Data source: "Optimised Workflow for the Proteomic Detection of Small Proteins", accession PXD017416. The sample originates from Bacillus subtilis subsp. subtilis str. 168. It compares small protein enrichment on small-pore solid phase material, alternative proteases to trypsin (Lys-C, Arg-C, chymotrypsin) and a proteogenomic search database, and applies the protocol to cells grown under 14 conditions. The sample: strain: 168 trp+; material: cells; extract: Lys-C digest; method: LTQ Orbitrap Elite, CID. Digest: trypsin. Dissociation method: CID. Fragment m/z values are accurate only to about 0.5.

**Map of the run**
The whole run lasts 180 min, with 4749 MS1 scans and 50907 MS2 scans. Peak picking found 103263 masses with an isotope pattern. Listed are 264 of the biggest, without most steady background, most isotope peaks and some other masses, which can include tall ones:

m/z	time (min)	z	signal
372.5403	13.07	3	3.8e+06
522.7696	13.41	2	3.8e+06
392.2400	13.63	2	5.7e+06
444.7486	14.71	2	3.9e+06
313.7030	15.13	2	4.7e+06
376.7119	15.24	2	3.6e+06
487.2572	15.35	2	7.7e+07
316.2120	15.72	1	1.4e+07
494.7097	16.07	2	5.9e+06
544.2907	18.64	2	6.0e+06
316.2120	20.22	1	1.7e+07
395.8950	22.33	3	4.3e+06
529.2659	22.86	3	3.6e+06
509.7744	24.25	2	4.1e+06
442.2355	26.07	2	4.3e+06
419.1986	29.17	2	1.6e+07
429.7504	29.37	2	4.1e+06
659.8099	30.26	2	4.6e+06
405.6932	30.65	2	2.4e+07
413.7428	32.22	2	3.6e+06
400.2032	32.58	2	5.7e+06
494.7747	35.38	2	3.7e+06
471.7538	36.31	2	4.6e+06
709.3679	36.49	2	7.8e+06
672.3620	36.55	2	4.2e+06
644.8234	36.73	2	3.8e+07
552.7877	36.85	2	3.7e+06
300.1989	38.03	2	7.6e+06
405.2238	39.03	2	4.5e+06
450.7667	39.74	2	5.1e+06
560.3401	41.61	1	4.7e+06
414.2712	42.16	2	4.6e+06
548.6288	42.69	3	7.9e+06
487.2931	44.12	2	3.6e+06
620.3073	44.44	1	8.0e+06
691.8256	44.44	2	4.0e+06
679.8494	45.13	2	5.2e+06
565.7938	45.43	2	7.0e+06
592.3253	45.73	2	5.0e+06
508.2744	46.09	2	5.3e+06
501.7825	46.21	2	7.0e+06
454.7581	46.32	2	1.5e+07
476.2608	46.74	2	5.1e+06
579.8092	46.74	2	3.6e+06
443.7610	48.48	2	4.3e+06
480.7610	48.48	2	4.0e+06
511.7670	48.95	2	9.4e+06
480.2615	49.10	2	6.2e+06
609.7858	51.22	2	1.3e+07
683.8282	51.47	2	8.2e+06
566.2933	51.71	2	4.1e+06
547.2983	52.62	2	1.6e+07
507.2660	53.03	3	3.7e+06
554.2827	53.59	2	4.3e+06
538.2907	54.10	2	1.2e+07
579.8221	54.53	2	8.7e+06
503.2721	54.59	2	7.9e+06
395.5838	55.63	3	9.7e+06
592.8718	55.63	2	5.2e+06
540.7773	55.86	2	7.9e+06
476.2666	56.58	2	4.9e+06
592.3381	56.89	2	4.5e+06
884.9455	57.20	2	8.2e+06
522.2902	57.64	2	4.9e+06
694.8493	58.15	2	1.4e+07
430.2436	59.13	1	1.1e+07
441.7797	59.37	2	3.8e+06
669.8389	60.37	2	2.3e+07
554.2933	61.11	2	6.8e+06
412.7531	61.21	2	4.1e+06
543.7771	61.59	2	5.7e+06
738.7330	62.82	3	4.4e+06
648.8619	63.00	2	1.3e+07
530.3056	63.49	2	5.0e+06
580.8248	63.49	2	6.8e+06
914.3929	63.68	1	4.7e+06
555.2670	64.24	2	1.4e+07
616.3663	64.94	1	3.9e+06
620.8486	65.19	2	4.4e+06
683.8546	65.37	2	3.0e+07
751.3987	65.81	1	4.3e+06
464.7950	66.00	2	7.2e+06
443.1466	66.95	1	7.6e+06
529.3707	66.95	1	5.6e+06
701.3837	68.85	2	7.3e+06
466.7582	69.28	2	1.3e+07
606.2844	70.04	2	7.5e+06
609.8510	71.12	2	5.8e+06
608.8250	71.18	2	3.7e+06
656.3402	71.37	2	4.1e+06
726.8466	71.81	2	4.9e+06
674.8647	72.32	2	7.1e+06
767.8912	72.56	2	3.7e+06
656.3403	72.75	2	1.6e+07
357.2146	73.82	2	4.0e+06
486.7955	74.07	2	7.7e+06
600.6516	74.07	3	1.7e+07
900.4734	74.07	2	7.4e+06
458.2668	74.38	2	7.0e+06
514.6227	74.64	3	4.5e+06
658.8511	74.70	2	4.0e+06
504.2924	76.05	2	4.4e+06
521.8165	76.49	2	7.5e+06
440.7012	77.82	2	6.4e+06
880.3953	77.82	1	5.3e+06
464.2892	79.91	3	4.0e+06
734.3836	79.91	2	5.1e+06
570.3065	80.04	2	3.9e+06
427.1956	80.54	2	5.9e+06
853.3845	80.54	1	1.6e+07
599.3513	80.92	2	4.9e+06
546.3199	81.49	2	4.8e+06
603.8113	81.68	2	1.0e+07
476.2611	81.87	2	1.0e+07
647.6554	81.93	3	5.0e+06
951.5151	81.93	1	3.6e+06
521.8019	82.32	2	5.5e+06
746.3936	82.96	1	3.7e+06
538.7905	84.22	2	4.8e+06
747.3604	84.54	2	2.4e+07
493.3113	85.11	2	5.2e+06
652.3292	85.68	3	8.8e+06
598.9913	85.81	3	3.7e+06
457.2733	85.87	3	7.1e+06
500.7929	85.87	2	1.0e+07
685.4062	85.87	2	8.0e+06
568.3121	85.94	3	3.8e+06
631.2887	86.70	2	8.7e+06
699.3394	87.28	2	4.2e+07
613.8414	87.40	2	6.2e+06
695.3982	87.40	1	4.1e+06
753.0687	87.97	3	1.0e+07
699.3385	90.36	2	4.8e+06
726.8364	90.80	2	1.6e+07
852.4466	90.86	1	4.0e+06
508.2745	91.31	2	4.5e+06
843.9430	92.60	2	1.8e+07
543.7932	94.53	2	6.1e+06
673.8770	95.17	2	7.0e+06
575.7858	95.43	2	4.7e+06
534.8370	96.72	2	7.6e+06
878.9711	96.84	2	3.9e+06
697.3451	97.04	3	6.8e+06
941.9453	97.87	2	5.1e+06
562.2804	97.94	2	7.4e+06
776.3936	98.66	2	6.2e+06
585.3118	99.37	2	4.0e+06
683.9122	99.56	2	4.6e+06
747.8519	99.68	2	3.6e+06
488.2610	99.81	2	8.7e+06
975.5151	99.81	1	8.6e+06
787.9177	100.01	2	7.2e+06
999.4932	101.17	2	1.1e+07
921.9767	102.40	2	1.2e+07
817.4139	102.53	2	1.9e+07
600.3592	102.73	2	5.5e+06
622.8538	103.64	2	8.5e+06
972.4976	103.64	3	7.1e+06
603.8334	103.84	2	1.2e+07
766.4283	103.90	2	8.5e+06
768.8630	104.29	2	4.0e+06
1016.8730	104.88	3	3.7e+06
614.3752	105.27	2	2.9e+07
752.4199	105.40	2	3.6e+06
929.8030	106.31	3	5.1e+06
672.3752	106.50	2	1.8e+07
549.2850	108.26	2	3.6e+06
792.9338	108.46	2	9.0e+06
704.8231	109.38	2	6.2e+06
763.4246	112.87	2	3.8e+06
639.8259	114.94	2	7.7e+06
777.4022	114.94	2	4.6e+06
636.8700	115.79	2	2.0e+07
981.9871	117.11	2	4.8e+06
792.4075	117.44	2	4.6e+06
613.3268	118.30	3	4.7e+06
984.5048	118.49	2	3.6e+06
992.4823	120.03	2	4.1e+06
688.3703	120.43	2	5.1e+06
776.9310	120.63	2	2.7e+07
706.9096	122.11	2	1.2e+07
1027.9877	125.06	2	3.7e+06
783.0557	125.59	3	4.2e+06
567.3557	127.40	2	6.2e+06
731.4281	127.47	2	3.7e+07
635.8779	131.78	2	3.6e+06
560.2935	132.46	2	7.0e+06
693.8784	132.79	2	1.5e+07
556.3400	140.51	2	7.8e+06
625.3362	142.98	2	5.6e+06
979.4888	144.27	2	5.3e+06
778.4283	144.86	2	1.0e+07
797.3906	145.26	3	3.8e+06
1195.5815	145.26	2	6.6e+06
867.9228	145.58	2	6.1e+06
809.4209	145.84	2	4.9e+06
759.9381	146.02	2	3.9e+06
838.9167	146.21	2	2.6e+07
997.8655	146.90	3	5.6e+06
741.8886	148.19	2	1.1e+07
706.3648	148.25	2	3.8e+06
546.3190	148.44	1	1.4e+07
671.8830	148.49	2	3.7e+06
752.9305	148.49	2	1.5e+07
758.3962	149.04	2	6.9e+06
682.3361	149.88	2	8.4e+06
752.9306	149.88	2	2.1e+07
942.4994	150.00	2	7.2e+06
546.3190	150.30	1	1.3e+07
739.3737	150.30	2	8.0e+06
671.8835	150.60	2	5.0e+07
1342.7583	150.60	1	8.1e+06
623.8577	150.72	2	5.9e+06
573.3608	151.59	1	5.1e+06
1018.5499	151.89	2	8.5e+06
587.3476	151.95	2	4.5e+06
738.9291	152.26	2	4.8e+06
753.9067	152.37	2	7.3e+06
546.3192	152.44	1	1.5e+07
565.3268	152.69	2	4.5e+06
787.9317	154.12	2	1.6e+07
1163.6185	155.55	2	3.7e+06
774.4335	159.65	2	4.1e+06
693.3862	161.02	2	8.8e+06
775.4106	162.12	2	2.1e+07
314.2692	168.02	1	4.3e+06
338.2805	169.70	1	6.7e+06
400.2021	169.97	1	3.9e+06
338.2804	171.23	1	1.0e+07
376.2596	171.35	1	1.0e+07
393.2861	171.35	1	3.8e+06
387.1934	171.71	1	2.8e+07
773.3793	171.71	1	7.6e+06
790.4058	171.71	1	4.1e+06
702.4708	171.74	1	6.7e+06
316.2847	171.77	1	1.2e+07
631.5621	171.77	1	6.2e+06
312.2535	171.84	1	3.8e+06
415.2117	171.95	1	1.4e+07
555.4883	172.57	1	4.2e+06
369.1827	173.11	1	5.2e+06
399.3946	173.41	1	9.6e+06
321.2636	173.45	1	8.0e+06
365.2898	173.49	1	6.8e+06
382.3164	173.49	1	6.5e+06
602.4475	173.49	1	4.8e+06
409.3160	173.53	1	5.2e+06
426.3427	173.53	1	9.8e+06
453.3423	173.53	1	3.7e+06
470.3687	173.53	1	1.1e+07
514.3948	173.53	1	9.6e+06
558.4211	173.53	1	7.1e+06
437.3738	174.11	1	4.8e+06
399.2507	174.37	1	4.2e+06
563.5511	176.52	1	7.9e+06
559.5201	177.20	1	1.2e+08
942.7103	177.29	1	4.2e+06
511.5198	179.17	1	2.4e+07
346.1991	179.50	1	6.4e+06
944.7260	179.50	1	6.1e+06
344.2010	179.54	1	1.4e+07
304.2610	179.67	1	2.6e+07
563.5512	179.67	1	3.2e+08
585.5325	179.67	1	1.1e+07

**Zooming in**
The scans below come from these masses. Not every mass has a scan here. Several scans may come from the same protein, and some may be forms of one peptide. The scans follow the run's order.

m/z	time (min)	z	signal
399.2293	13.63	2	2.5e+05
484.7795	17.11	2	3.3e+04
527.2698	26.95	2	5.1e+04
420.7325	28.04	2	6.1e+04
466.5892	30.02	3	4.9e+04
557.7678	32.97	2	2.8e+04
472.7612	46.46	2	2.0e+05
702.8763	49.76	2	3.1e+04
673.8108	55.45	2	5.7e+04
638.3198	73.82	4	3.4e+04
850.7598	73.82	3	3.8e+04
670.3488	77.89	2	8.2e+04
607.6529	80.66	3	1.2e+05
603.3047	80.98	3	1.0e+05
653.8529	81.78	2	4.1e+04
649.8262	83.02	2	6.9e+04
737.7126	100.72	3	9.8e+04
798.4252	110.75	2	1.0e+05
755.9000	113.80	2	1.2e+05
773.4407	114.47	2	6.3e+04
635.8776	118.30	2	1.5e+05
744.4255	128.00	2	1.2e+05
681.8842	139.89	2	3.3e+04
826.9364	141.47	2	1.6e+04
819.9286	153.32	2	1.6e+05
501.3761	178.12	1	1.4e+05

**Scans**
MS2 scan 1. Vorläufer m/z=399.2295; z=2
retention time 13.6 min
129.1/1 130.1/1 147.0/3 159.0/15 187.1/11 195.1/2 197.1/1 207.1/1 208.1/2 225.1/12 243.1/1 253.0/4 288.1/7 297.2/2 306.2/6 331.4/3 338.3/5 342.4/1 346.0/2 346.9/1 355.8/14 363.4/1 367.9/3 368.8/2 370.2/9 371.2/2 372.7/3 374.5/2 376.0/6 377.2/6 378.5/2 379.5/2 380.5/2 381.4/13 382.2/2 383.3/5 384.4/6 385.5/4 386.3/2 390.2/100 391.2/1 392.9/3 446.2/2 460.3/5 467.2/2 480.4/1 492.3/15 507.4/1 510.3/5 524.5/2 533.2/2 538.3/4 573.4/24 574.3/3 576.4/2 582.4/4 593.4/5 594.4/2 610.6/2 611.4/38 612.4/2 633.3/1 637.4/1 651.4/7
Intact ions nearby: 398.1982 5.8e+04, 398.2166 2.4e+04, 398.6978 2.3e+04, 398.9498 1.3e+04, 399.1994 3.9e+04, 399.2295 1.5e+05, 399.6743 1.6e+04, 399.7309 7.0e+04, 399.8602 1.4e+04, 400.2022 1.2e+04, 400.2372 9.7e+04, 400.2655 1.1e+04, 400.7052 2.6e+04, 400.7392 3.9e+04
Proposed peptide: SHIEALK - 0.99
From: Aryl-phospho-beta-D-glucosidase BglA (bglA, P42973)
Fragment annotation: y1 +K (147.0), y3 +AL (331.4), y4 +E (460.3), y5 +I (573.4), y6^2+ +H (355.8), b2 +SH (225.1), b3 +I (338.3), b4 +E (467.2), b5 +A (538.3), b6 +L (651.4), a5 (510.3), p-H2O^2+ (390.2), y5 M+1 (574.3)

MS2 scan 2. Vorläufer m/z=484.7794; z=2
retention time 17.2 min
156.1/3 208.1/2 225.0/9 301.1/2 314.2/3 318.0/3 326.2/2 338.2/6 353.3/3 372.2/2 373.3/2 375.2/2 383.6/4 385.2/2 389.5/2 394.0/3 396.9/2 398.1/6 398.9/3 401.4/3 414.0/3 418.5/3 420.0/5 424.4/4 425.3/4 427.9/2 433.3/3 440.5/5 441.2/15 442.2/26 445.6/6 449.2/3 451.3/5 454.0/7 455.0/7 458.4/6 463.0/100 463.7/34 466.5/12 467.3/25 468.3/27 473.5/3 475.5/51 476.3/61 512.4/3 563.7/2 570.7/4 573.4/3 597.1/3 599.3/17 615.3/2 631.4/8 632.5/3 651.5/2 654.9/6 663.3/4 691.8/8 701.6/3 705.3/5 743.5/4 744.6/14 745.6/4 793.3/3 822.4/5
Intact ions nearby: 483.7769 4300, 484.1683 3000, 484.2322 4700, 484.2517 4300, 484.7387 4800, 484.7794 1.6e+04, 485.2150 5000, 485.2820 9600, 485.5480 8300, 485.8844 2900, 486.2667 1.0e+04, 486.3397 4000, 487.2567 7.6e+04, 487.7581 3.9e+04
Against scan 1, this peptide measures about 171.10 Da heavier. Shared peaks include scan 1's b2, b3, b4 and b6. Moved by the same mass, divided by the ion's charge: scan 1's y4 to 631.4 (y5 here), y5 to 744.6 (y6 here), y6^2+ to 441.2 (y7^2+ here).
Proposed peptide: SHIEALK(+43.01)K - 0.90
From: Aryl-phospho-beta-D-glucosidase BglA (bglA, P42973)
Fragment annotation: y5 (631.4), y6 +I (744.6), y7^2+ +H (441.2), b2 +SH (225.0), b3 +I (338.2), b4 +E (467.3), b6 +AL (651.5), b7 +K(+43.01) (822.4), b4-H2O (449.2), p-H2O^2+ (475.5), y5 M+1 (632.5), y6 M+1 (745.6)

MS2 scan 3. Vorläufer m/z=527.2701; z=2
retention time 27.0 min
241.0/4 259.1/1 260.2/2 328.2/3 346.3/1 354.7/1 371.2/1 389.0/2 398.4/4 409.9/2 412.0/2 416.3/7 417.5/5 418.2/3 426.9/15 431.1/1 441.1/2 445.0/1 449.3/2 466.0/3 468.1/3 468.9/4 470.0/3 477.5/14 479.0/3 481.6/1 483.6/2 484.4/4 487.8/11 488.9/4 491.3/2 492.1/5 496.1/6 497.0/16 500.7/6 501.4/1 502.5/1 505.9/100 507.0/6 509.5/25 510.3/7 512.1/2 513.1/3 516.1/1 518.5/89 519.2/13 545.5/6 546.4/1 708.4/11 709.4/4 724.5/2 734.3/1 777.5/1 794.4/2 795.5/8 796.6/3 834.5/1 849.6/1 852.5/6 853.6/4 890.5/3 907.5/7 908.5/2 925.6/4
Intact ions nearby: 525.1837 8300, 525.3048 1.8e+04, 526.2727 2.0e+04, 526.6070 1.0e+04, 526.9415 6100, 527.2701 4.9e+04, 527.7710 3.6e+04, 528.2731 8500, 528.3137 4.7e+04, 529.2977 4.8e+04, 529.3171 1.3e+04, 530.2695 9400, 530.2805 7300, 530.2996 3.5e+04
Proposed peptide: (+43.01)-GTGSYERLK - 0.90
From: Putative amidohydrolase YtcJ (ytcJ, O34355)
Fragment annotation: y3 +RLK (416.3), y4 +E (545.5), y5 +Y (708.4), y6 +S (795.5), y7 +G (852.5), y7^2+ (426.9), y8^2+ +T (477.5), b7 (794.4), b8 +L (907.5), b4-H2O (328.2), b8-NH3 (890.5), p-H2O^2+ (518.5), y4 M+1 (546.4), y5 M+1 (709.4), y6 M+1 (796.6), b8 M+1 (908.5)

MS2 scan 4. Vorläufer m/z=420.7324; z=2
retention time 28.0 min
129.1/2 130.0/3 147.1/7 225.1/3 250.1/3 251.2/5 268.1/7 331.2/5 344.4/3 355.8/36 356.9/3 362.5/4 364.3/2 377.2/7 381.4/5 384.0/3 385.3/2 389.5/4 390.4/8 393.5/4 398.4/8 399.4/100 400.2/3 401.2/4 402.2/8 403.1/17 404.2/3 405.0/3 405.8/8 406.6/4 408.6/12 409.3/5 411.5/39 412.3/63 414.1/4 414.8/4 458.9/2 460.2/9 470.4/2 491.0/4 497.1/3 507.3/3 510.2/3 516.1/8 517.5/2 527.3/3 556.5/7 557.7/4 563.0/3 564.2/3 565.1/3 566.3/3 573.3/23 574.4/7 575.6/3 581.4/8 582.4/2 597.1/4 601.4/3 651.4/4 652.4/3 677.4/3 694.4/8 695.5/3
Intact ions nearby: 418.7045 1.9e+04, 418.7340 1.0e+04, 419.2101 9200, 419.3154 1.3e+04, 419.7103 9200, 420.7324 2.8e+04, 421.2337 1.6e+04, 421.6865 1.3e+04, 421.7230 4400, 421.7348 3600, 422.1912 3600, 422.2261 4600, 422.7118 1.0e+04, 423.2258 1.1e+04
Against scan 1, the neutral mass is about 43.01 Da heavier. Recurring here: that scan's y1, y3, y4, y5 and y6^2+. Moved by the same mass: that scan's b2 to 268.1, b4 to 510.2, b6 to 694.4.
Proposed peptide: (+43.01)-SHIEALK - 0.85; none of these - 0.15
From: Aryl-phospho-beta-D-glucosidase BglA (bglA, P42973)
Fragment annotation: y1 +K (147.1), y3 +AL (331.2), y4 +E (460.2), y5 +I (573.3), y6^2+ +H (355.8), b2 +(+43.01)-SH (268.1), b4 +IE (510.2), b6 +AL (694.4), b2-H2O (250.1), p-H2O^2+ (411.5), y5 M+1 (574.4), b6 M+1 (695.5)

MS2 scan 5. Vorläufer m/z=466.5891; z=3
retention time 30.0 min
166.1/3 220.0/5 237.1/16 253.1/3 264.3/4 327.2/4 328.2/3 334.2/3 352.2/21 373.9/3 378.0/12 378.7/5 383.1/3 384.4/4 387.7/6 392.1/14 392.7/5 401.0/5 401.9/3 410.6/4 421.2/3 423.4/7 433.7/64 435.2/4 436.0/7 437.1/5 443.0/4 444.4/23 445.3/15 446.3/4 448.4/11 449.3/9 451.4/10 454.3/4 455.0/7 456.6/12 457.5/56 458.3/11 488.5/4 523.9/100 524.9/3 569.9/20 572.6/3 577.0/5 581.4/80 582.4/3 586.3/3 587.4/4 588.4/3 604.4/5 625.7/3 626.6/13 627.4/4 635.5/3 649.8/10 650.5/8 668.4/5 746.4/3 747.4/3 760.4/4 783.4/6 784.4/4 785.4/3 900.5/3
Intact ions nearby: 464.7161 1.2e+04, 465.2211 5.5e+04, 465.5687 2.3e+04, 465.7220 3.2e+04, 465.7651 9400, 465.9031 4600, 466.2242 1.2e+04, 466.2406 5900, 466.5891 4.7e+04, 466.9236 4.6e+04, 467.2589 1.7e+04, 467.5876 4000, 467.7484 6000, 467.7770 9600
Proposed peptide: VHDPERIQYLK - 0.99
From: Aryl-phospho-beta-D-glucosidase BglA (bglA, P42973)
Fragment annotation: y3 +YLK (423.4), y8^2+ (523.9), y9^2+ +D (581.4), y10^2+ +H (649.8), y10^3+ (433.7), b2 +VH (237.1), b3 +D (352.2), b8^2+ (488.5), b9^2+ +Y (569.9), b10^2+ +L (626.6), b3-H2O (334.2)

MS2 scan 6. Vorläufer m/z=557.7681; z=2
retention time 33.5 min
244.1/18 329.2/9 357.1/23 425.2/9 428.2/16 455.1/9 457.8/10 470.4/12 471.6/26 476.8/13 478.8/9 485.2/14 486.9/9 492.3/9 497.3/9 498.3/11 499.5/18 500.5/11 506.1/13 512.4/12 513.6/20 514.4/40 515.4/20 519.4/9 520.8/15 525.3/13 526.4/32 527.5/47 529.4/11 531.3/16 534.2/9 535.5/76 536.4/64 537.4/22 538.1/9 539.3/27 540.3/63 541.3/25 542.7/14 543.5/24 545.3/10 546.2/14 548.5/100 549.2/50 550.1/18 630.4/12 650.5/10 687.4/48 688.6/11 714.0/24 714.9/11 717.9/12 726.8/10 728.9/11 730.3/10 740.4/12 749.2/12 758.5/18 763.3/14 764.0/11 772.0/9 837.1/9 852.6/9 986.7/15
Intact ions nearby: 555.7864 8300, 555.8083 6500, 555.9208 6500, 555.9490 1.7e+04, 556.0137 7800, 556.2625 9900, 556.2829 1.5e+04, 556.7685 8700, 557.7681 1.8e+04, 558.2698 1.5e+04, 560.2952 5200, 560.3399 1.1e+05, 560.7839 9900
Proposed peptide: (+43.01)-EALAGSAGHMK - 0.85; none of these - 0.15
From: Putative ribosomal RNA large subunit methyltransferase YwbD (ywbD, P39587)
Fragment annotation: y6 (630.4), y7 +G (687.4), y8 +A (758.5), b2 +(+43.01)-EA (244.1), b3 +L (357.1), b4 +A (428.2), b5 +G (485.2), a3 (329.2), p-H2O^2+ (548.5)

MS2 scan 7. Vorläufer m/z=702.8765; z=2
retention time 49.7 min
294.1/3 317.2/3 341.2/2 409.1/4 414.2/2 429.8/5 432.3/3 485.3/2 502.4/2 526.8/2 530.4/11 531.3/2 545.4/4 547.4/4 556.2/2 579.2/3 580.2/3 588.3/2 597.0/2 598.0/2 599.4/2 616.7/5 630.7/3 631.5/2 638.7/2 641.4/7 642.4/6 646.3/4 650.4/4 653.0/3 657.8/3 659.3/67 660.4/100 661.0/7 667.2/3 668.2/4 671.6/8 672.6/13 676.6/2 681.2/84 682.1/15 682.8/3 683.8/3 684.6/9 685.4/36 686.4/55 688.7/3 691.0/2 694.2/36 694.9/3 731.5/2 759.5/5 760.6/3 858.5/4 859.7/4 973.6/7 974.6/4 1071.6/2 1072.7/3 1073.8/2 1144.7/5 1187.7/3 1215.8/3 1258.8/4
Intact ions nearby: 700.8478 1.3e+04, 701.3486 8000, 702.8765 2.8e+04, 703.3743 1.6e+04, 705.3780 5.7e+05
Proposed peptide: (+43.01)-TTSVDVANRSLAK - 0.35; none of these - 0.65
From: Putative ribosomal RNA large subunit methyltransferase YwbD (ywbD, P39587), if the peptide is right
Fragment annotation: y7 (759.5), y8 +V (858.5), y9 +D (973.6), y10 +V (1072.7), b4 (432.3), b5 +D (547.4), b6 +V (646.3), b11 (1187.7), b12 +A (1258.8), y6-NH3 (671.6), b4-H2O (414.2), b5-NH3 (530.4), p-H2O^2+ (694.2), b5-NH3 M+1 (531.3), y9 M+1 (974.6)

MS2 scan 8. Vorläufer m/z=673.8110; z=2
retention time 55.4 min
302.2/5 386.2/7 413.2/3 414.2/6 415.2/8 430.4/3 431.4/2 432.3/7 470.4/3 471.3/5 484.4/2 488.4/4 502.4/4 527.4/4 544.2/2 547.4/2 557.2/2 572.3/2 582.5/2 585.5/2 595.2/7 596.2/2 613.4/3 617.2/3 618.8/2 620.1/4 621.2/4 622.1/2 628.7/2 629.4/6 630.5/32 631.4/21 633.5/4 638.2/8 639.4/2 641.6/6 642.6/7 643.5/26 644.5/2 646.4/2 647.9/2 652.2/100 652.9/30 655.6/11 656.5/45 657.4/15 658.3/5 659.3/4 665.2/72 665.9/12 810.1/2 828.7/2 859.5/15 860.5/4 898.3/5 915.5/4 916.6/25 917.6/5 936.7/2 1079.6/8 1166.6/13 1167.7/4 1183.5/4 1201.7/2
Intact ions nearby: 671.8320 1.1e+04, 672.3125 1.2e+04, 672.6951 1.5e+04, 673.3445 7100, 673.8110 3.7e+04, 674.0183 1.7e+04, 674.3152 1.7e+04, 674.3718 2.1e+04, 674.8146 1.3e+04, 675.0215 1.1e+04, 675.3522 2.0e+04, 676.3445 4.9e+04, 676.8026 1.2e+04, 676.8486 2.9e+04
Proposed peptide: (+43.01)-HSYGPSQDWVK - 0.90
From: GTP pyrophosphokinase (relA, O54408)
Fragment annotation: y3 +WVK (432.3), y4 +D (547.4), y7 +PSQ (859.5), y7^2+ (430.4), y8 +G (916.6), y9 +Y (1079.6), y10 +S (1166.6), b4 (488.4), b8 (915.5), b3-H2O (413.2), b8-NH3 (898.3), b10-NH3 (1183.5), p-H2O^2+ (665.2), y7 M+1 (860.5), y8 M+1 (917.6), y10 M+1 (1167.7)

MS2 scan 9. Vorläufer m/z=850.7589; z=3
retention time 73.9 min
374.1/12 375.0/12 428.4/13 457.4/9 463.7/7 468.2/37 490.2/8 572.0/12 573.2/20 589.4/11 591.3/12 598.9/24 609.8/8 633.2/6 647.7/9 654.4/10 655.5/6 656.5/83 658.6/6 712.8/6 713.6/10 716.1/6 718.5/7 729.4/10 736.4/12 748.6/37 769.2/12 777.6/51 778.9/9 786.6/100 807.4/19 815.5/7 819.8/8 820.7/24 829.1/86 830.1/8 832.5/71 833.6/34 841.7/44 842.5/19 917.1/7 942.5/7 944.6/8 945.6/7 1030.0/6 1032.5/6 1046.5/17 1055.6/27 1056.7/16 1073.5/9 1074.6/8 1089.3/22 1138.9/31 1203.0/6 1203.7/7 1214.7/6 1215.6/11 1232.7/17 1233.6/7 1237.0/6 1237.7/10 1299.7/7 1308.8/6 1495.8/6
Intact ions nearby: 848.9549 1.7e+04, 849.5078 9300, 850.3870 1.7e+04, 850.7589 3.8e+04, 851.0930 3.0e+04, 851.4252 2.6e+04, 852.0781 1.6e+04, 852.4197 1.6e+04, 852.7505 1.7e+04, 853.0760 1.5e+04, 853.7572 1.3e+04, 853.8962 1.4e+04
Proposed peptide: TNEAQERLIPVEWEHESQVQK - 0.99
From: GTP pyrophosphokinase (relA, O54408)
Fragment annotation: y3 +VQK (374.1), y5 +SQ (589.4), y6 +E (718.5), y10 (1299.7), y12 +PV (1495.8), y12^2+ (748.6), b7 (829.1), b8 +L (942.5), b9 +I (1055.6), b15^2+ (917.1), b18^2+ +ESQ (1089.3), b19^2+ +V (1138.9), b7 M+1 (830.1), b9 M+1 (1056.7)

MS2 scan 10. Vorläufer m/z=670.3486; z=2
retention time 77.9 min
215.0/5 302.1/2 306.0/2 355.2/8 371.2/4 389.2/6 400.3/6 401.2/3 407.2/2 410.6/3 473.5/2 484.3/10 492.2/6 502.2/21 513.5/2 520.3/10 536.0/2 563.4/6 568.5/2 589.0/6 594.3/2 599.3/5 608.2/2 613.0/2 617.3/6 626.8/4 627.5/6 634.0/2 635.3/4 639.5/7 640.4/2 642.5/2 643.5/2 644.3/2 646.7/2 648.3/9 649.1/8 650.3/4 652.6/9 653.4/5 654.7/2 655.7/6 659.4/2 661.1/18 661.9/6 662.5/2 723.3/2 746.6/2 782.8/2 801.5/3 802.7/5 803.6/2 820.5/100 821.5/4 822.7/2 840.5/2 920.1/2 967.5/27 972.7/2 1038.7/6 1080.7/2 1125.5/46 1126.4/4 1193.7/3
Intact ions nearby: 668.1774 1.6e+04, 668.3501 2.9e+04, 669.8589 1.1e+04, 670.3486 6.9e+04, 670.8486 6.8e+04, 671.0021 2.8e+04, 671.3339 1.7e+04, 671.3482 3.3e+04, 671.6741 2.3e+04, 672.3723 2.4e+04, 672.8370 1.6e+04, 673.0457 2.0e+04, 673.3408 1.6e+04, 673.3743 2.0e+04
Proposed peptide: TISAFPEGNYLK - 0.99
From: Putative ribosomal RNA large subunit methyltransferase YwbD (ywbD, P39587)
Fragment annotation: y5 (594.3), y6 +E (723.3), y7 +P (820.5), y8 +F (967.5), y8^2+ (484.3), y9 +A (1038.7), y10 +S (1125.5), y10^2+ (563.4), b2 +TI (215.0), b5 +SAF (520.3), b6 +P (617.3), b11 (1193.7), b4-H2O (355.2), b5-H2O (502.2), b6-H2O (599.3), a5 (492.2), p-H2O^2+ (661.1), y7 M+1 (821.5), y10 M+1 (1126.4)

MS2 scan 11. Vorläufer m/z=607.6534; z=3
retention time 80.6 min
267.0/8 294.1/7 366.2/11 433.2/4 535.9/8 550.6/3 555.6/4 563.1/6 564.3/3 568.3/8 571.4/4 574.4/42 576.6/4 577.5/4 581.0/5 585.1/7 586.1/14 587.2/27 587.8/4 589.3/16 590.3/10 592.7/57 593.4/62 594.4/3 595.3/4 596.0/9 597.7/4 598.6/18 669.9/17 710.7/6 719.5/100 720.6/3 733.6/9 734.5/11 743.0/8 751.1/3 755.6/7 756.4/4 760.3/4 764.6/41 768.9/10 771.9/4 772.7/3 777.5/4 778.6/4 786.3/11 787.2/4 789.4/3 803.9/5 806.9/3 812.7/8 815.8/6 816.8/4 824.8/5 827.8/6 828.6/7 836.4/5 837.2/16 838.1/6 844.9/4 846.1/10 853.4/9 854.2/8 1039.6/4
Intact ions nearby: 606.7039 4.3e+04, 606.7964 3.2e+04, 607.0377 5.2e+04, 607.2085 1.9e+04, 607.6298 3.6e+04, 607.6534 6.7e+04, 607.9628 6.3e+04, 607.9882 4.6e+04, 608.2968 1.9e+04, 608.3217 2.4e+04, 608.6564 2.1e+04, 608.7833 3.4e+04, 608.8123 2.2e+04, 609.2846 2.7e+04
Proposed peptide: (+43.01)-GPSVVDVMTAGAHGVPRK - 0.85; none of these - 0.15
From: Aryl-phospho-beta-D-glucosidase BglA (bglA, P42973)
Fragment annotation: y7 (764.6), y13^2+ (669.9), y14^2+ +V (719.5), y15^2+ +V (768.9), y16^2+ +S (812.7), y17^3+ +P (574.4), b4-H2O (366.2)

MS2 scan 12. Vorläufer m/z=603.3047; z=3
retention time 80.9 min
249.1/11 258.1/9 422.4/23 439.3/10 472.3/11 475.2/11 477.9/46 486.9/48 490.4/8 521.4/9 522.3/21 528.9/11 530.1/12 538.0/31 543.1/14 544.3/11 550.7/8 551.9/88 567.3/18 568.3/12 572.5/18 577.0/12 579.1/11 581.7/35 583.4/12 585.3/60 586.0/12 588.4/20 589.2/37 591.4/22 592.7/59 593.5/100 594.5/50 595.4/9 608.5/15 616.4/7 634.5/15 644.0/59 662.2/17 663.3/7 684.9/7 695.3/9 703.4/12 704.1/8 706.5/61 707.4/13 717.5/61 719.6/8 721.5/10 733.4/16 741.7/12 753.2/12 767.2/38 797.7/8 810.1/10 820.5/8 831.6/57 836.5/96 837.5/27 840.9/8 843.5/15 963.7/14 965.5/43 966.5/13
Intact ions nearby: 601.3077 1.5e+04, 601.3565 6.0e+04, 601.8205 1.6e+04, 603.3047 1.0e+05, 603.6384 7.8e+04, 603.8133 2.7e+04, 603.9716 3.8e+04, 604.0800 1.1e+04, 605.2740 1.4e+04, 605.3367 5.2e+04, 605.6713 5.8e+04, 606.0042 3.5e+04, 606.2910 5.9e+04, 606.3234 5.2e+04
Proposed peptide: (+43.01)-ARSYLSDEHIAFVEK - 0.50; none of these - 0.50
From: GTP pyrophosphokinase (relA, O54408), if the peptide is right
Fragment annotation: y4 (522.3), y5 +A (593.5), y6 +I (706.5), y7 +H (843.5), y7^2+ (422.4), y8^2+ +E (486.9), b4 (521.4), b6 +LS (721.5), b7 +D (836.5), b8 +E (965.5), b9^2+ +H (551.9), b10^2+ +I (608.5), b11^2+ +A (644.0), b12^2+ +F (717.5), b13^2+ +V (767.2), b14^2+ +E (831.6), b5-H2O (616.4), b6-H2O (703.4), y5 M+1 (594.5), y6 M+1 (707.4), b7 M+1 (837.5), b8 M+1 (966.5)

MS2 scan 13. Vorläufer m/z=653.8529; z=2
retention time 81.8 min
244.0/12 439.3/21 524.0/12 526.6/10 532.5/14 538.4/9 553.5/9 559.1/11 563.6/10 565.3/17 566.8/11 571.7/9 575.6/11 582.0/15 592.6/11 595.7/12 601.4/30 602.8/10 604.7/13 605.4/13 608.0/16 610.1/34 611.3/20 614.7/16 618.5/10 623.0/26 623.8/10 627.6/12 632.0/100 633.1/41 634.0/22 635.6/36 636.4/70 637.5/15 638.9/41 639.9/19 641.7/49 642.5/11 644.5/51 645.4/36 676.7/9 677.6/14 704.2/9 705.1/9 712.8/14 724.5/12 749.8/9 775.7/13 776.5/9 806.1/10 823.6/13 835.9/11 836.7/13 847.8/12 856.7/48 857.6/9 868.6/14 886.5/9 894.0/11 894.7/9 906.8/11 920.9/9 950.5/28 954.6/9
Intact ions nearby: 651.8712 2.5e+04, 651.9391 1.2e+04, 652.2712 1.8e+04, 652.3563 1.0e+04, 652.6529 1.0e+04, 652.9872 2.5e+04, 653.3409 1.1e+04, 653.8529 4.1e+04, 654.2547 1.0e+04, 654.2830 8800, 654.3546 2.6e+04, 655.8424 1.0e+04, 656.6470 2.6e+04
Proposed peptide: (+43.01)-TVINGQIVYEK - 0.75; none of these - 0.25
From: Putative amidohydrolase YtcJ (ytcJ, O34355), if the peptide is right
Fragment annotation: y3 +YEK (439.3), y4 +V (538.4), y8 (950.5), y9^2+ +I (532.5), y10^2+ +V (582.0), b2 +(+43.01)-TV (244.0), b8 (868.6), p-H2O^2+ (644.5)

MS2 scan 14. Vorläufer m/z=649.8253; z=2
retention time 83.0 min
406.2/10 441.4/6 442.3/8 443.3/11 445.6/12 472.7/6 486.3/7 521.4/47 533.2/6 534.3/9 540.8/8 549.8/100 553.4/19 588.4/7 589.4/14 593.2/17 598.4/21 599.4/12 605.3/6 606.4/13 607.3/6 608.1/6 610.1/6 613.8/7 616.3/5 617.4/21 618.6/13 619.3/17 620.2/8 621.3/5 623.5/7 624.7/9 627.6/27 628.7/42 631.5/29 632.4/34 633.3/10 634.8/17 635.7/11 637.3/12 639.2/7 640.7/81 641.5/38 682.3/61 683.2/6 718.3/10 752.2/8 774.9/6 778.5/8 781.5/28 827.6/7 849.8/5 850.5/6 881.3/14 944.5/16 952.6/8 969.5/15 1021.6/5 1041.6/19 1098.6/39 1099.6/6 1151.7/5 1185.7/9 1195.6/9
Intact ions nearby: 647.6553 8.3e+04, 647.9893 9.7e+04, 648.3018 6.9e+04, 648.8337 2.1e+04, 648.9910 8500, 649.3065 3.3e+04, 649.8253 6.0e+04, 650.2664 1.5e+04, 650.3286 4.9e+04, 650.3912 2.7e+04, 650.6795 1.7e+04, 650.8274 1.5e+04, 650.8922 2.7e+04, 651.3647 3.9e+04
Proposed peptide: LSGPYVEFGAMK - 0.99
From: Putative amidohydrolase YtcJ (ytcJ, O34355)
Fragment annotation: y4 (406.2), y5 +F (553.4), y6 +E (682.3), y7 +V (781.5), y8 +Y (944.5), y9 +P (1041.6), y9^2+ (521.4), y10 +G (1098.6), y10^2+ (549.8), y11 +S (1185.7), b6 (617.4), b10 (1021.6), p-H2O^2+ (640.7), y6 M+1 (683.2), y10 M+1 (1099.6)

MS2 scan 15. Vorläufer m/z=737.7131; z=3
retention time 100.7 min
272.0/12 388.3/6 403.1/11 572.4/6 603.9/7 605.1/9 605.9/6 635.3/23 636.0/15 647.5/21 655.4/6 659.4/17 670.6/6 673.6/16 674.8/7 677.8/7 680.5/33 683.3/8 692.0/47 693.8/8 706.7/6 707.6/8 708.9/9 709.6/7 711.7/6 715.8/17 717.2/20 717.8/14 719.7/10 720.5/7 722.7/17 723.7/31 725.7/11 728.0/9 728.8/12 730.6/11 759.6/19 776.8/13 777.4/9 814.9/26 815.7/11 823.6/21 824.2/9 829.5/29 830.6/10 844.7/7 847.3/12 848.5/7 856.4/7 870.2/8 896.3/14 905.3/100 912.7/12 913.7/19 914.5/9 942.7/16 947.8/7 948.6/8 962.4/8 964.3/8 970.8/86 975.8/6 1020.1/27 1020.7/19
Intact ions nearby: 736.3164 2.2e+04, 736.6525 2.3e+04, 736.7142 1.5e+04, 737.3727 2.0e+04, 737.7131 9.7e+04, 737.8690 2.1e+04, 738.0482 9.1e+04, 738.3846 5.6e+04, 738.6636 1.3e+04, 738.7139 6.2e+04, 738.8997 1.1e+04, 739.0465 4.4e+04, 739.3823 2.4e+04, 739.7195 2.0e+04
Proposed peptide: (+43.01)-EVMYQTAHHELVASALAVAK - 0.85; none of these - 0.15
From: Aryl-phospho-beta-D-glucosidase BglA (bglA, P42973)
Fragment annotation: y4 (388.3), y6 +AL (572.4), y7 +S (659.4), y8 +A (730.6), y9 +V (829.5), y10 +L (942.7), y12^2+ +HE (605.1), y13^2+ +H (673.6), y14^2+ +A (708.9), y15^2+ +T (759.6), y16^2+ +Q (823.6), y17^2+ +Y (905.3), y17^3+ (603.9), y18^2+ +M (970.8), y18^3+ (647.5), y19^2+ +V (1020.1), y19^3+ (680.5), b2 +(+43.01)-EV (272.0), b3 +M (403.1), b10^2+ (635.3), b11^2+ +L (692.0), b13^2+ +VA (776.8), b16^2+ +SAL (912.7), y9 M+1 (830.6)

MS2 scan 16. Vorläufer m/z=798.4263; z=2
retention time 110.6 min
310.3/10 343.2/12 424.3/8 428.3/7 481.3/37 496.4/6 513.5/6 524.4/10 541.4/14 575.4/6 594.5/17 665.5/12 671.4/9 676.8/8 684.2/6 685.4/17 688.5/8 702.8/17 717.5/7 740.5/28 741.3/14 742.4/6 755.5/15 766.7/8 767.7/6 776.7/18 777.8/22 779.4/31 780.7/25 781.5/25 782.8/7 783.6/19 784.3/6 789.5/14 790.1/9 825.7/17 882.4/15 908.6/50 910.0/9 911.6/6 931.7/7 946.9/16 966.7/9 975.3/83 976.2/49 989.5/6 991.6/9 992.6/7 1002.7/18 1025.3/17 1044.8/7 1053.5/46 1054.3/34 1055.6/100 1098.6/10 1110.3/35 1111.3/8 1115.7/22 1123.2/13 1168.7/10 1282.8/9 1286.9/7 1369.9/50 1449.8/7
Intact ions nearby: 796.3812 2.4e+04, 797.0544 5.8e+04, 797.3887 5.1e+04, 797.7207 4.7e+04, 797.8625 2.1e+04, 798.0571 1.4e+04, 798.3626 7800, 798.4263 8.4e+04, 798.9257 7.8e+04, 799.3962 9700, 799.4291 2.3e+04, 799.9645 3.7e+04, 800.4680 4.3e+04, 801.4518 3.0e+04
Proposed peptide: IISNLFENALGNYK - 0.99
From: Flagellar motor switch protein FliM (fliM, P23453)
Fragment annotation: y2 +YK (310.3), y3 +N (424.3), y4 +G (481.3), y5 +L (594.5), y6 +A (665.5), y7 +N (779.4), y8 +E (908.6), y9 +F (1055.6), y10 +L (1168.7), y11 +N (1282.8), y12 +S (1369.9), y12^2+ (685.4), b4 (428.3), b5 +L (541.4), b6 +F (688.5), b8 +EN (931.7), b9 +A (1002.7), b10 +L (1115.7), b12 +GN (1286.9), b13 +Y (1449.8), b5-NH3 (524.4), b6-NH3 (671.4), b10-NH3 (1098.6), a5 (513.5), p-H2O^2+ (789.5)

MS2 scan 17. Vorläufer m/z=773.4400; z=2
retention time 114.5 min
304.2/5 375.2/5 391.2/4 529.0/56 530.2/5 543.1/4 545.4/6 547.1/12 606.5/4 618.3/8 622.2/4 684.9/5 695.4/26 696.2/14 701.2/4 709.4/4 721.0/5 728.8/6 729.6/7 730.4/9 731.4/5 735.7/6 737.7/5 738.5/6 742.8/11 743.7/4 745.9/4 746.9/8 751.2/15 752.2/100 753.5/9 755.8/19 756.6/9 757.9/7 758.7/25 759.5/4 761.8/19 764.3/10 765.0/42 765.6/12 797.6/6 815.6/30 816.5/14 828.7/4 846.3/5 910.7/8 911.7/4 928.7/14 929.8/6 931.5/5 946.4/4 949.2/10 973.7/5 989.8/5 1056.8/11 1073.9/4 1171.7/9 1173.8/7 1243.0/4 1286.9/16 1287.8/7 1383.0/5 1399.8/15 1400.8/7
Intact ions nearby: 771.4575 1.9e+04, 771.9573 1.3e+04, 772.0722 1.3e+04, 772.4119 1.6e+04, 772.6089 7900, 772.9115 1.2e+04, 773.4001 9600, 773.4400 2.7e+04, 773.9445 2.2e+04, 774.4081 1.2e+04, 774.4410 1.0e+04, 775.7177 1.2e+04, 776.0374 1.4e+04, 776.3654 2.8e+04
Proposed peptide: (+43.01)-IFADGALGGRTALLK - 0.90
From: Putative amidohydrolase YtcJ (ytcJ, O34355)
Fragment annotation: y5 (545.4), y7 +GR (758.7), y8 +G (815.6), y9 +L (928.7), y11 +GA (1056.8), y11^2+ (529.0), y12 +D (1171.7), y14^2+ +FA (695.4), b2 +(+43.01)-IF (304.2), b3 +A (375.2), b5 +DG (547.1), b6 +A (618.3), b7 +L (731.4), b12 (1173.8), b13 +L (1286.9), b14 +L (1399.8), y8-H2O (797.6), y9-H2O (910.7), p-H2O^2+ (764.3), y7 M+1 (759.5), y8 M+1 (816.5), y9 M+1 (929.8), b13 M+1 (1287.8), b14 M+1 (1400.8)

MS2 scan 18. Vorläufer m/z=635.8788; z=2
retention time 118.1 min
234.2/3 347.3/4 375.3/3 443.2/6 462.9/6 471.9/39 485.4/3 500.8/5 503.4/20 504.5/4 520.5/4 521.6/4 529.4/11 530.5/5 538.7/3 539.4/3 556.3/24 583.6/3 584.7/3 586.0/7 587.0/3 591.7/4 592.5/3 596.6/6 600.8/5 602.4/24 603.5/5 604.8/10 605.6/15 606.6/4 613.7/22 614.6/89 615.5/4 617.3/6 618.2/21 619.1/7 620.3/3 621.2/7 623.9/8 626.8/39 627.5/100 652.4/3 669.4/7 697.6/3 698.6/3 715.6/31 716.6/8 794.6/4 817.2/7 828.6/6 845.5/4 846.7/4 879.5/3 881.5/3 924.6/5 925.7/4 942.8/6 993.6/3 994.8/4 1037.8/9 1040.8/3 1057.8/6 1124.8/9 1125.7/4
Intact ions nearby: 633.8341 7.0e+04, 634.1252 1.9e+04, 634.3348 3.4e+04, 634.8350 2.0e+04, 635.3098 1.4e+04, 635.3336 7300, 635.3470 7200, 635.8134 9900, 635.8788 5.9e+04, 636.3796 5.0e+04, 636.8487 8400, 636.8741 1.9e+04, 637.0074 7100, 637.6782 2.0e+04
Proposed peptide: (+43.01)-GIDNLLVRLSK - 0.85; none of these - 0.15
From: GTP pyrophosphokinase (relA, O54408)
Fragment annotation: y2 +SK (234.2), y3 +L (347.3), y4 +R (503.4), y5 +V (602.4), y6 +L (715.6), y7 +L (828.6), y8 +N (942.8), y8^2+ (471.9), y9 +D (1057.8), y9^2+ (529.4), b4 (443.2), b5 +L (556.3), b6 +L (669.4), b9 +VRL (1037.8), b10 +S (1124.8), y4-H2O (485.4), y6-H2O (697.6), y9-NH3 (1040.8), b5-NH3 (539.4), b6-NH3 (652.4), p-H2O^2+ (626.8), y4 M+1 (504.5), y5 M+1 (603.5), y6 M+1 (716.6), b10 M+1 (1125.7)

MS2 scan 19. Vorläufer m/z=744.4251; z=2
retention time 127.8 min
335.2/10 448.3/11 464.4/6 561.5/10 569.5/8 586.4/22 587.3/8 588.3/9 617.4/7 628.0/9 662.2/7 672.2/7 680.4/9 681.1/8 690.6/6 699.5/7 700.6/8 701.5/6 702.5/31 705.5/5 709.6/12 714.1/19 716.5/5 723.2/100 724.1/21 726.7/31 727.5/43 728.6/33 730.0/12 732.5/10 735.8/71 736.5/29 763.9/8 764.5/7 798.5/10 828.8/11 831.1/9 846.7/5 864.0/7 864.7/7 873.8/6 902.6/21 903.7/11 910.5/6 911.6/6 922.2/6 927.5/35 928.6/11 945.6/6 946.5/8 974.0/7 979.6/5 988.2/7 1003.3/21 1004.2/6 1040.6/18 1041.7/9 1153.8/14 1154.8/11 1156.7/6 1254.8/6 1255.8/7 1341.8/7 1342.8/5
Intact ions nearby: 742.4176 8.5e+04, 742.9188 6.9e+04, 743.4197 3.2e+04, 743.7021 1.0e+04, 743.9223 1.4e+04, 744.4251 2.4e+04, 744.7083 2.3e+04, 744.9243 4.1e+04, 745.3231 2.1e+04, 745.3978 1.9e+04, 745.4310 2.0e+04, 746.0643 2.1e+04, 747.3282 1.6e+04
Proposed peptide: (+43.01)-LRTGDIVEILTSK - 0.65; none of these - 0.35
From: GTP pyrophosphokinase (relA, O54408), if the peptide is right
Fragment annotation: y3 +TSK (335.2), y4 +L (448.3), y5 +I (561.5), y8 +IVE (902.6), y11^2+ +TGD (588.3), b5 (586.4), b6 +I (699.5), b7 +V (798.5), b8 +E (927.5), b9 +I (1040.6), b10 +L (1153.8), b11 +T (1254.8), b11^2+ (628.0), b12 +S (1341.8), b8-NH3 (910.5), p-H2O^2+ (735.8), b5 M+1 (587.3), y8 M+1 (903.7), b8 M+1 (928.6), b9 M+1 (1041.7), b10 M+1 (1154.8), b12 M+1 (1342.8)

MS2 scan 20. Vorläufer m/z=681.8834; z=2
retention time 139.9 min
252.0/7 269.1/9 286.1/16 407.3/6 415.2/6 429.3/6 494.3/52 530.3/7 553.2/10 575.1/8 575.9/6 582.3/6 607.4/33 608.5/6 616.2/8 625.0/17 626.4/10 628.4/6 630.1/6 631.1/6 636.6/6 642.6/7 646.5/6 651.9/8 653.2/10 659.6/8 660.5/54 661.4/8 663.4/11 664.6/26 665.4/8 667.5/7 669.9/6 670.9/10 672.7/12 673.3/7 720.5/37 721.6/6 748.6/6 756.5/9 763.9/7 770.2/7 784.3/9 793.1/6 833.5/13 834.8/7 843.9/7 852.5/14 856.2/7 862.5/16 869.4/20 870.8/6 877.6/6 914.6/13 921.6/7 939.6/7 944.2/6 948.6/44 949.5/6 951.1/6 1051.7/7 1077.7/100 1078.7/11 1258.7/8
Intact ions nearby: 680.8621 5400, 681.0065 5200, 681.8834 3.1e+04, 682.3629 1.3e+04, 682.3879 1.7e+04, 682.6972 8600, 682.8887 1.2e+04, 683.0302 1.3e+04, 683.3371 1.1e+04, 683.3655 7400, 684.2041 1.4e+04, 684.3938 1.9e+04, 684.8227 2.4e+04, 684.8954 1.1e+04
Proposed peptide: NK(+43.01)EDILISLFK - 0.80; (+43.01)-NKEDILISLFK - 0.05
Localization is not certain.
From: Fatty acid metabolism regulator protein (fadR, P94548)
Fragment annotation (top candidate): y3 +LFK (407.3), y4 +S (494.3), y5 +I (607.4), y6 +L (720.5), y7 +I (833.5), y8 +D (948.6), y9 +E (1077.7), y10^2+ +K(+43.01) (625.0), b2 +NK(+43.01) (286.1), b3 +E (415.2), b4 +D (530.3), b6 +IL (756.5), b7 +I (869.4), b2-NH3 (269.1), b5-NH3 (626.4), b7-NH3 (852.5), b8-NH3 (939.6), b9-H2O (1051.7), p-H2O^2+ (672.7), y5 M+1 (608.5), y6 M+1 (721.6), y8 M+1 (949.5), y9 M+1 (1078.7)

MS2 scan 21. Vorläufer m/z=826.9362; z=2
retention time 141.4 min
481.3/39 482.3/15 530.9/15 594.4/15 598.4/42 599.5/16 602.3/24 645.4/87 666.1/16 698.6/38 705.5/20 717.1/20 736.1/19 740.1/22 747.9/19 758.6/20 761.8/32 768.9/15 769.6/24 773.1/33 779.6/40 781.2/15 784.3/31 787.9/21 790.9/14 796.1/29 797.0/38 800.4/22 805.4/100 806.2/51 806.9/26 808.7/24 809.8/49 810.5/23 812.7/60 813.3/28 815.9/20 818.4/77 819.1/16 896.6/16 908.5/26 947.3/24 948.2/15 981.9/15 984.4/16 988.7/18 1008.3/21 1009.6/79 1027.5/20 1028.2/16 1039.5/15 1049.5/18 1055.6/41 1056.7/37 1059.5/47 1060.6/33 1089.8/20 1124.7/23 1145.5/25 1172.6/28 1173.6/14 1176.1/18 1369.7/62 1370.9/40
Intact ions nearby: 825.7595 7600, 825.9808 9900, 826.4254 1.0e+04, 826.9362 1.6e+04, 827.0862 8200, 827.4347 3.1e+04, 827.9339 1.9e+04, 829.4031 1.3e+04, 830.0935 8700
Against scan 16, the neutral mass is about 57.02 Da heavier. Shared peaks include that scan's y4, y5, y7, y8, y9 and y12. Moved by the same mass: scan 16's b5 to 598.4, b8 to 988.7, b9 to 1059.5, b10 to 1172.6.
Proposed peptide: (+57.02)-IISNLFENALGNYK - 0.75; none of these - 0.25
From: Flagellar motor switch protein FliM (fliM, P23453), if the peptide is right
Fragment annotation: y4 (481.3), y5 +L (594.4), y7 +NA (779.6), y8 +E (908.5), y9 +F (1055.6), y12 +SNL (1369.7), b5 (598.4), b8 +FEN (988.7), b9 +A (1059.5), b10 +L (1172.6), y4 M+1 (482.3), b5 M+1 (599.5), b9 M+1 (1060.6), b10 M+1 (1173.6), y12 M+1 (1370.9)

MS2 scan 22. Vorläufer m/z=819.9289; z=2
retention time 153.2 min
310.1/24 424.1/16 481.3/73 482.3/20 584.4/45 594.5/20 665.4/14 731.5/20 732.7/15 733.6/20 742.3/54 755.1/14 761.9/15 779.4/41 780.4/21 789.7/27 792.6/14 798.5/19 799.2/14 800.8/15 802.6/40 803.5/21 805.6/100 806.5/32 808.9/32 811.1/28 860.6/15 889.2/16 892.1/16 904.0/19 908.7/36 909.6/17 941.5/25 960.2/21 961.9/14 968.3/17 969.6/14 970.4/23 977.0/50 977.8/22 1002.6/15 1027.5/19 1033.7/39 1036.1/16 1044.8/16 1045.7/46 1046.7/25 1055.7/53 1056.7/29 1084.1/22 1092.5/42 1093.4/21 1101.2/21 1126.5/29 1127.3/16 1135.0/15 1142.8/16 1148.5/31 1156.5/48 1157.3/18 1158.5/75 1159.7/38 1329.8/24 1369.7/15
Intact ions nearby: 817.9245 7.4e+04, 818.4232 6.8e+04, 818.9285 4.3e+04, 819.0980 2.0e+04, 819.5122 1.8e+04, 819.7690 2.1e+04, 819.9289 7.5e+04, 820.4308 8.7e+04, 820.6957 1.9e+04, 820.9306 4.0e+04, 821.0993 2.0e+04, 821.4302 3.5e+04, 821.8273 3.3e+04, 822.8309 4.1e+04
Compared with scan 16, this peptide measures about 43.01 Da heavier. Shared peaks include scan 16's y3, y4, y5, y6, y7, y8, y9 and y12. Shifted by that mass: that scan's b5 to 584.4, b6 to 731.5, b9 to 1045.7, b10 to 1158.5, b12 to 1329.8.
Proposed peptide: (+43.01)-IISNLFENALGNYK - 0.90
From: Flagellar motor switch protein FliM (fliM, P23453)
Fragment annotation: y2 +YK (310.1), y3 +N (424.1), y4 +G (481.3), y5 +L (594.5), y6 +A (665.4), y7 +N (779.4), y8 +E (908.7), y9 +F (1055.7), y12 +SNL (1369.7), y13^2+ +I (742.3), b5 (584.4), b6 +F (731.5), b7 +E (860.6), b9 +NA (1045.7), b10 +L (1158.5), b12 +GN (1329.8), b9-H2O (1027.5), p-H2O^2+ (811.1), y4 M+1 (482.3), y7 M+1 (780.4), y8 M+1 (909.6), b9 M+1 (1046.7), y9 M+1 (1056.7), b10 M+1 (1159.7)

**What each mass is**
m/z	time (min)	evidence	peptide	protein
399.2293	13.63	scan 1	SHIEALK	bglA
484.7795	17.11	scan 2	SHIEALK(+43.01)K	bglA
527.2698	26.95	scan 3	(+43.01)-GTGSYERLK	ytcJ
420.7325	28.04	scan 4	(+43.01)-SHIEALK	bglA
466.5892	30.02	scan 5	VHDPERIQYLK	bglA
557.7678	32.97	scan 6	(+43.01)-EALAGSAGHMK	ywbD
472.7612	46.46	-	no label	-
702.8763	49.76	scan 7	(+43.01)-TTSVDVANRSLAK (only a guess)	ywbD, if the peptide is right
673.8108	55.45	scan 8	(+43.01)-HSYGPSQDWVK	relA
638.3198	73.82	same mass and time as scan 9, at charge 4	TNEAQERLIPVEWEHESQVQK	relA
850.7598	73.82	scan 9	TNEAQERLIPVEWEHESQVQK	relA
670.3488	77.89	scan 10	TISAFPEGNYLK	ywbD
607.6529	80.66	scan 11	(+43.01)-GPSVVDVMTAGAHGVPRK	bglA
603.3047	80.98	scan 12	(+43.01)-ARSYLSDEHIAFVEK (uncertain)	relA, if the peptide is right
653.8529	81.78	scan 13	(+43.01)-TVINGQIVYEK (uncertain)	ytcJ, if the peptide is right
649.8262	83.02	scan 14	LSGPYVEFGAMK	ytcJ
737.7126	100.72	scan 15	(+43.01)-EVMYQTAHHELVASALAVAK	bglA
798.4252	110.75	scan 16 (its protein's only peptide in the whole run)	IISNLFENALGNYK	fliM (rests on one peptide)
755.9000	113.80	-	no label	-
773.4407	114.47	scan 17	(+43.01)-IFADGALGGRTALLK	ytcJ
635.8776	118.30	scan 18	(+43.01)-GIDNLLVRLSK	relA
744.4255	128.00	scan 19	(+43.01)-LRTGDIVEILTSK (uncertain)	relA, if the peptide is right
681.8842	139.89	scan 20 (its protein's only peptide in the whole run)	NK(+43.01)EDILISLFK (site uncertain)	fadR (rests on one peptide)
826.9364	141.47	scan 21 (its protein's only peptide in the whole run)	(+57.02)-IISNLFENALGNYK (uncertain)	fliM, if the peptide is right (rests on one peptide)
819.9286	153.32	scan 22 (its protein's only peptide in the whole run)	(+43.01)-IISNLFENALGNYK	fliM (rests on one peptide)
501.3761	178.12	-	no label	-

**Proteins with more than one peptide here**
- Scans 1, 2, 4, 5, 11 and 15: 5 peptides of Aryl-phospho-beta-D-glucosidase BglA (bglA, P42973). These scans cover residues 29-46, 205-224 and 392-410 of its 479 residues.
- Scans 3, 14 and 17: 3 peptides of Putative amidohydrolase YtcJ (ytcJ, O34355). These scans cover residues 32-40 and 271-297 of its 529 residues. Scan 13 may belong here too.
- Scans 6 and 10: 2 peptides of Putative ribosomal RNA large subunit methyltransferase YwbD (ywbD, P39587). These scans cover residues 24-34 and 378-389 of its 396 residues. Scan 7 may belong here too.
- Scans 8, 9 and 18: 3 peptides of GTP pyrophosphokinase (relA, O54408). These scans cover residues 456-466, 591-601 and 633-653 of its 734 residues. Scans 12 and 19 may belong here too.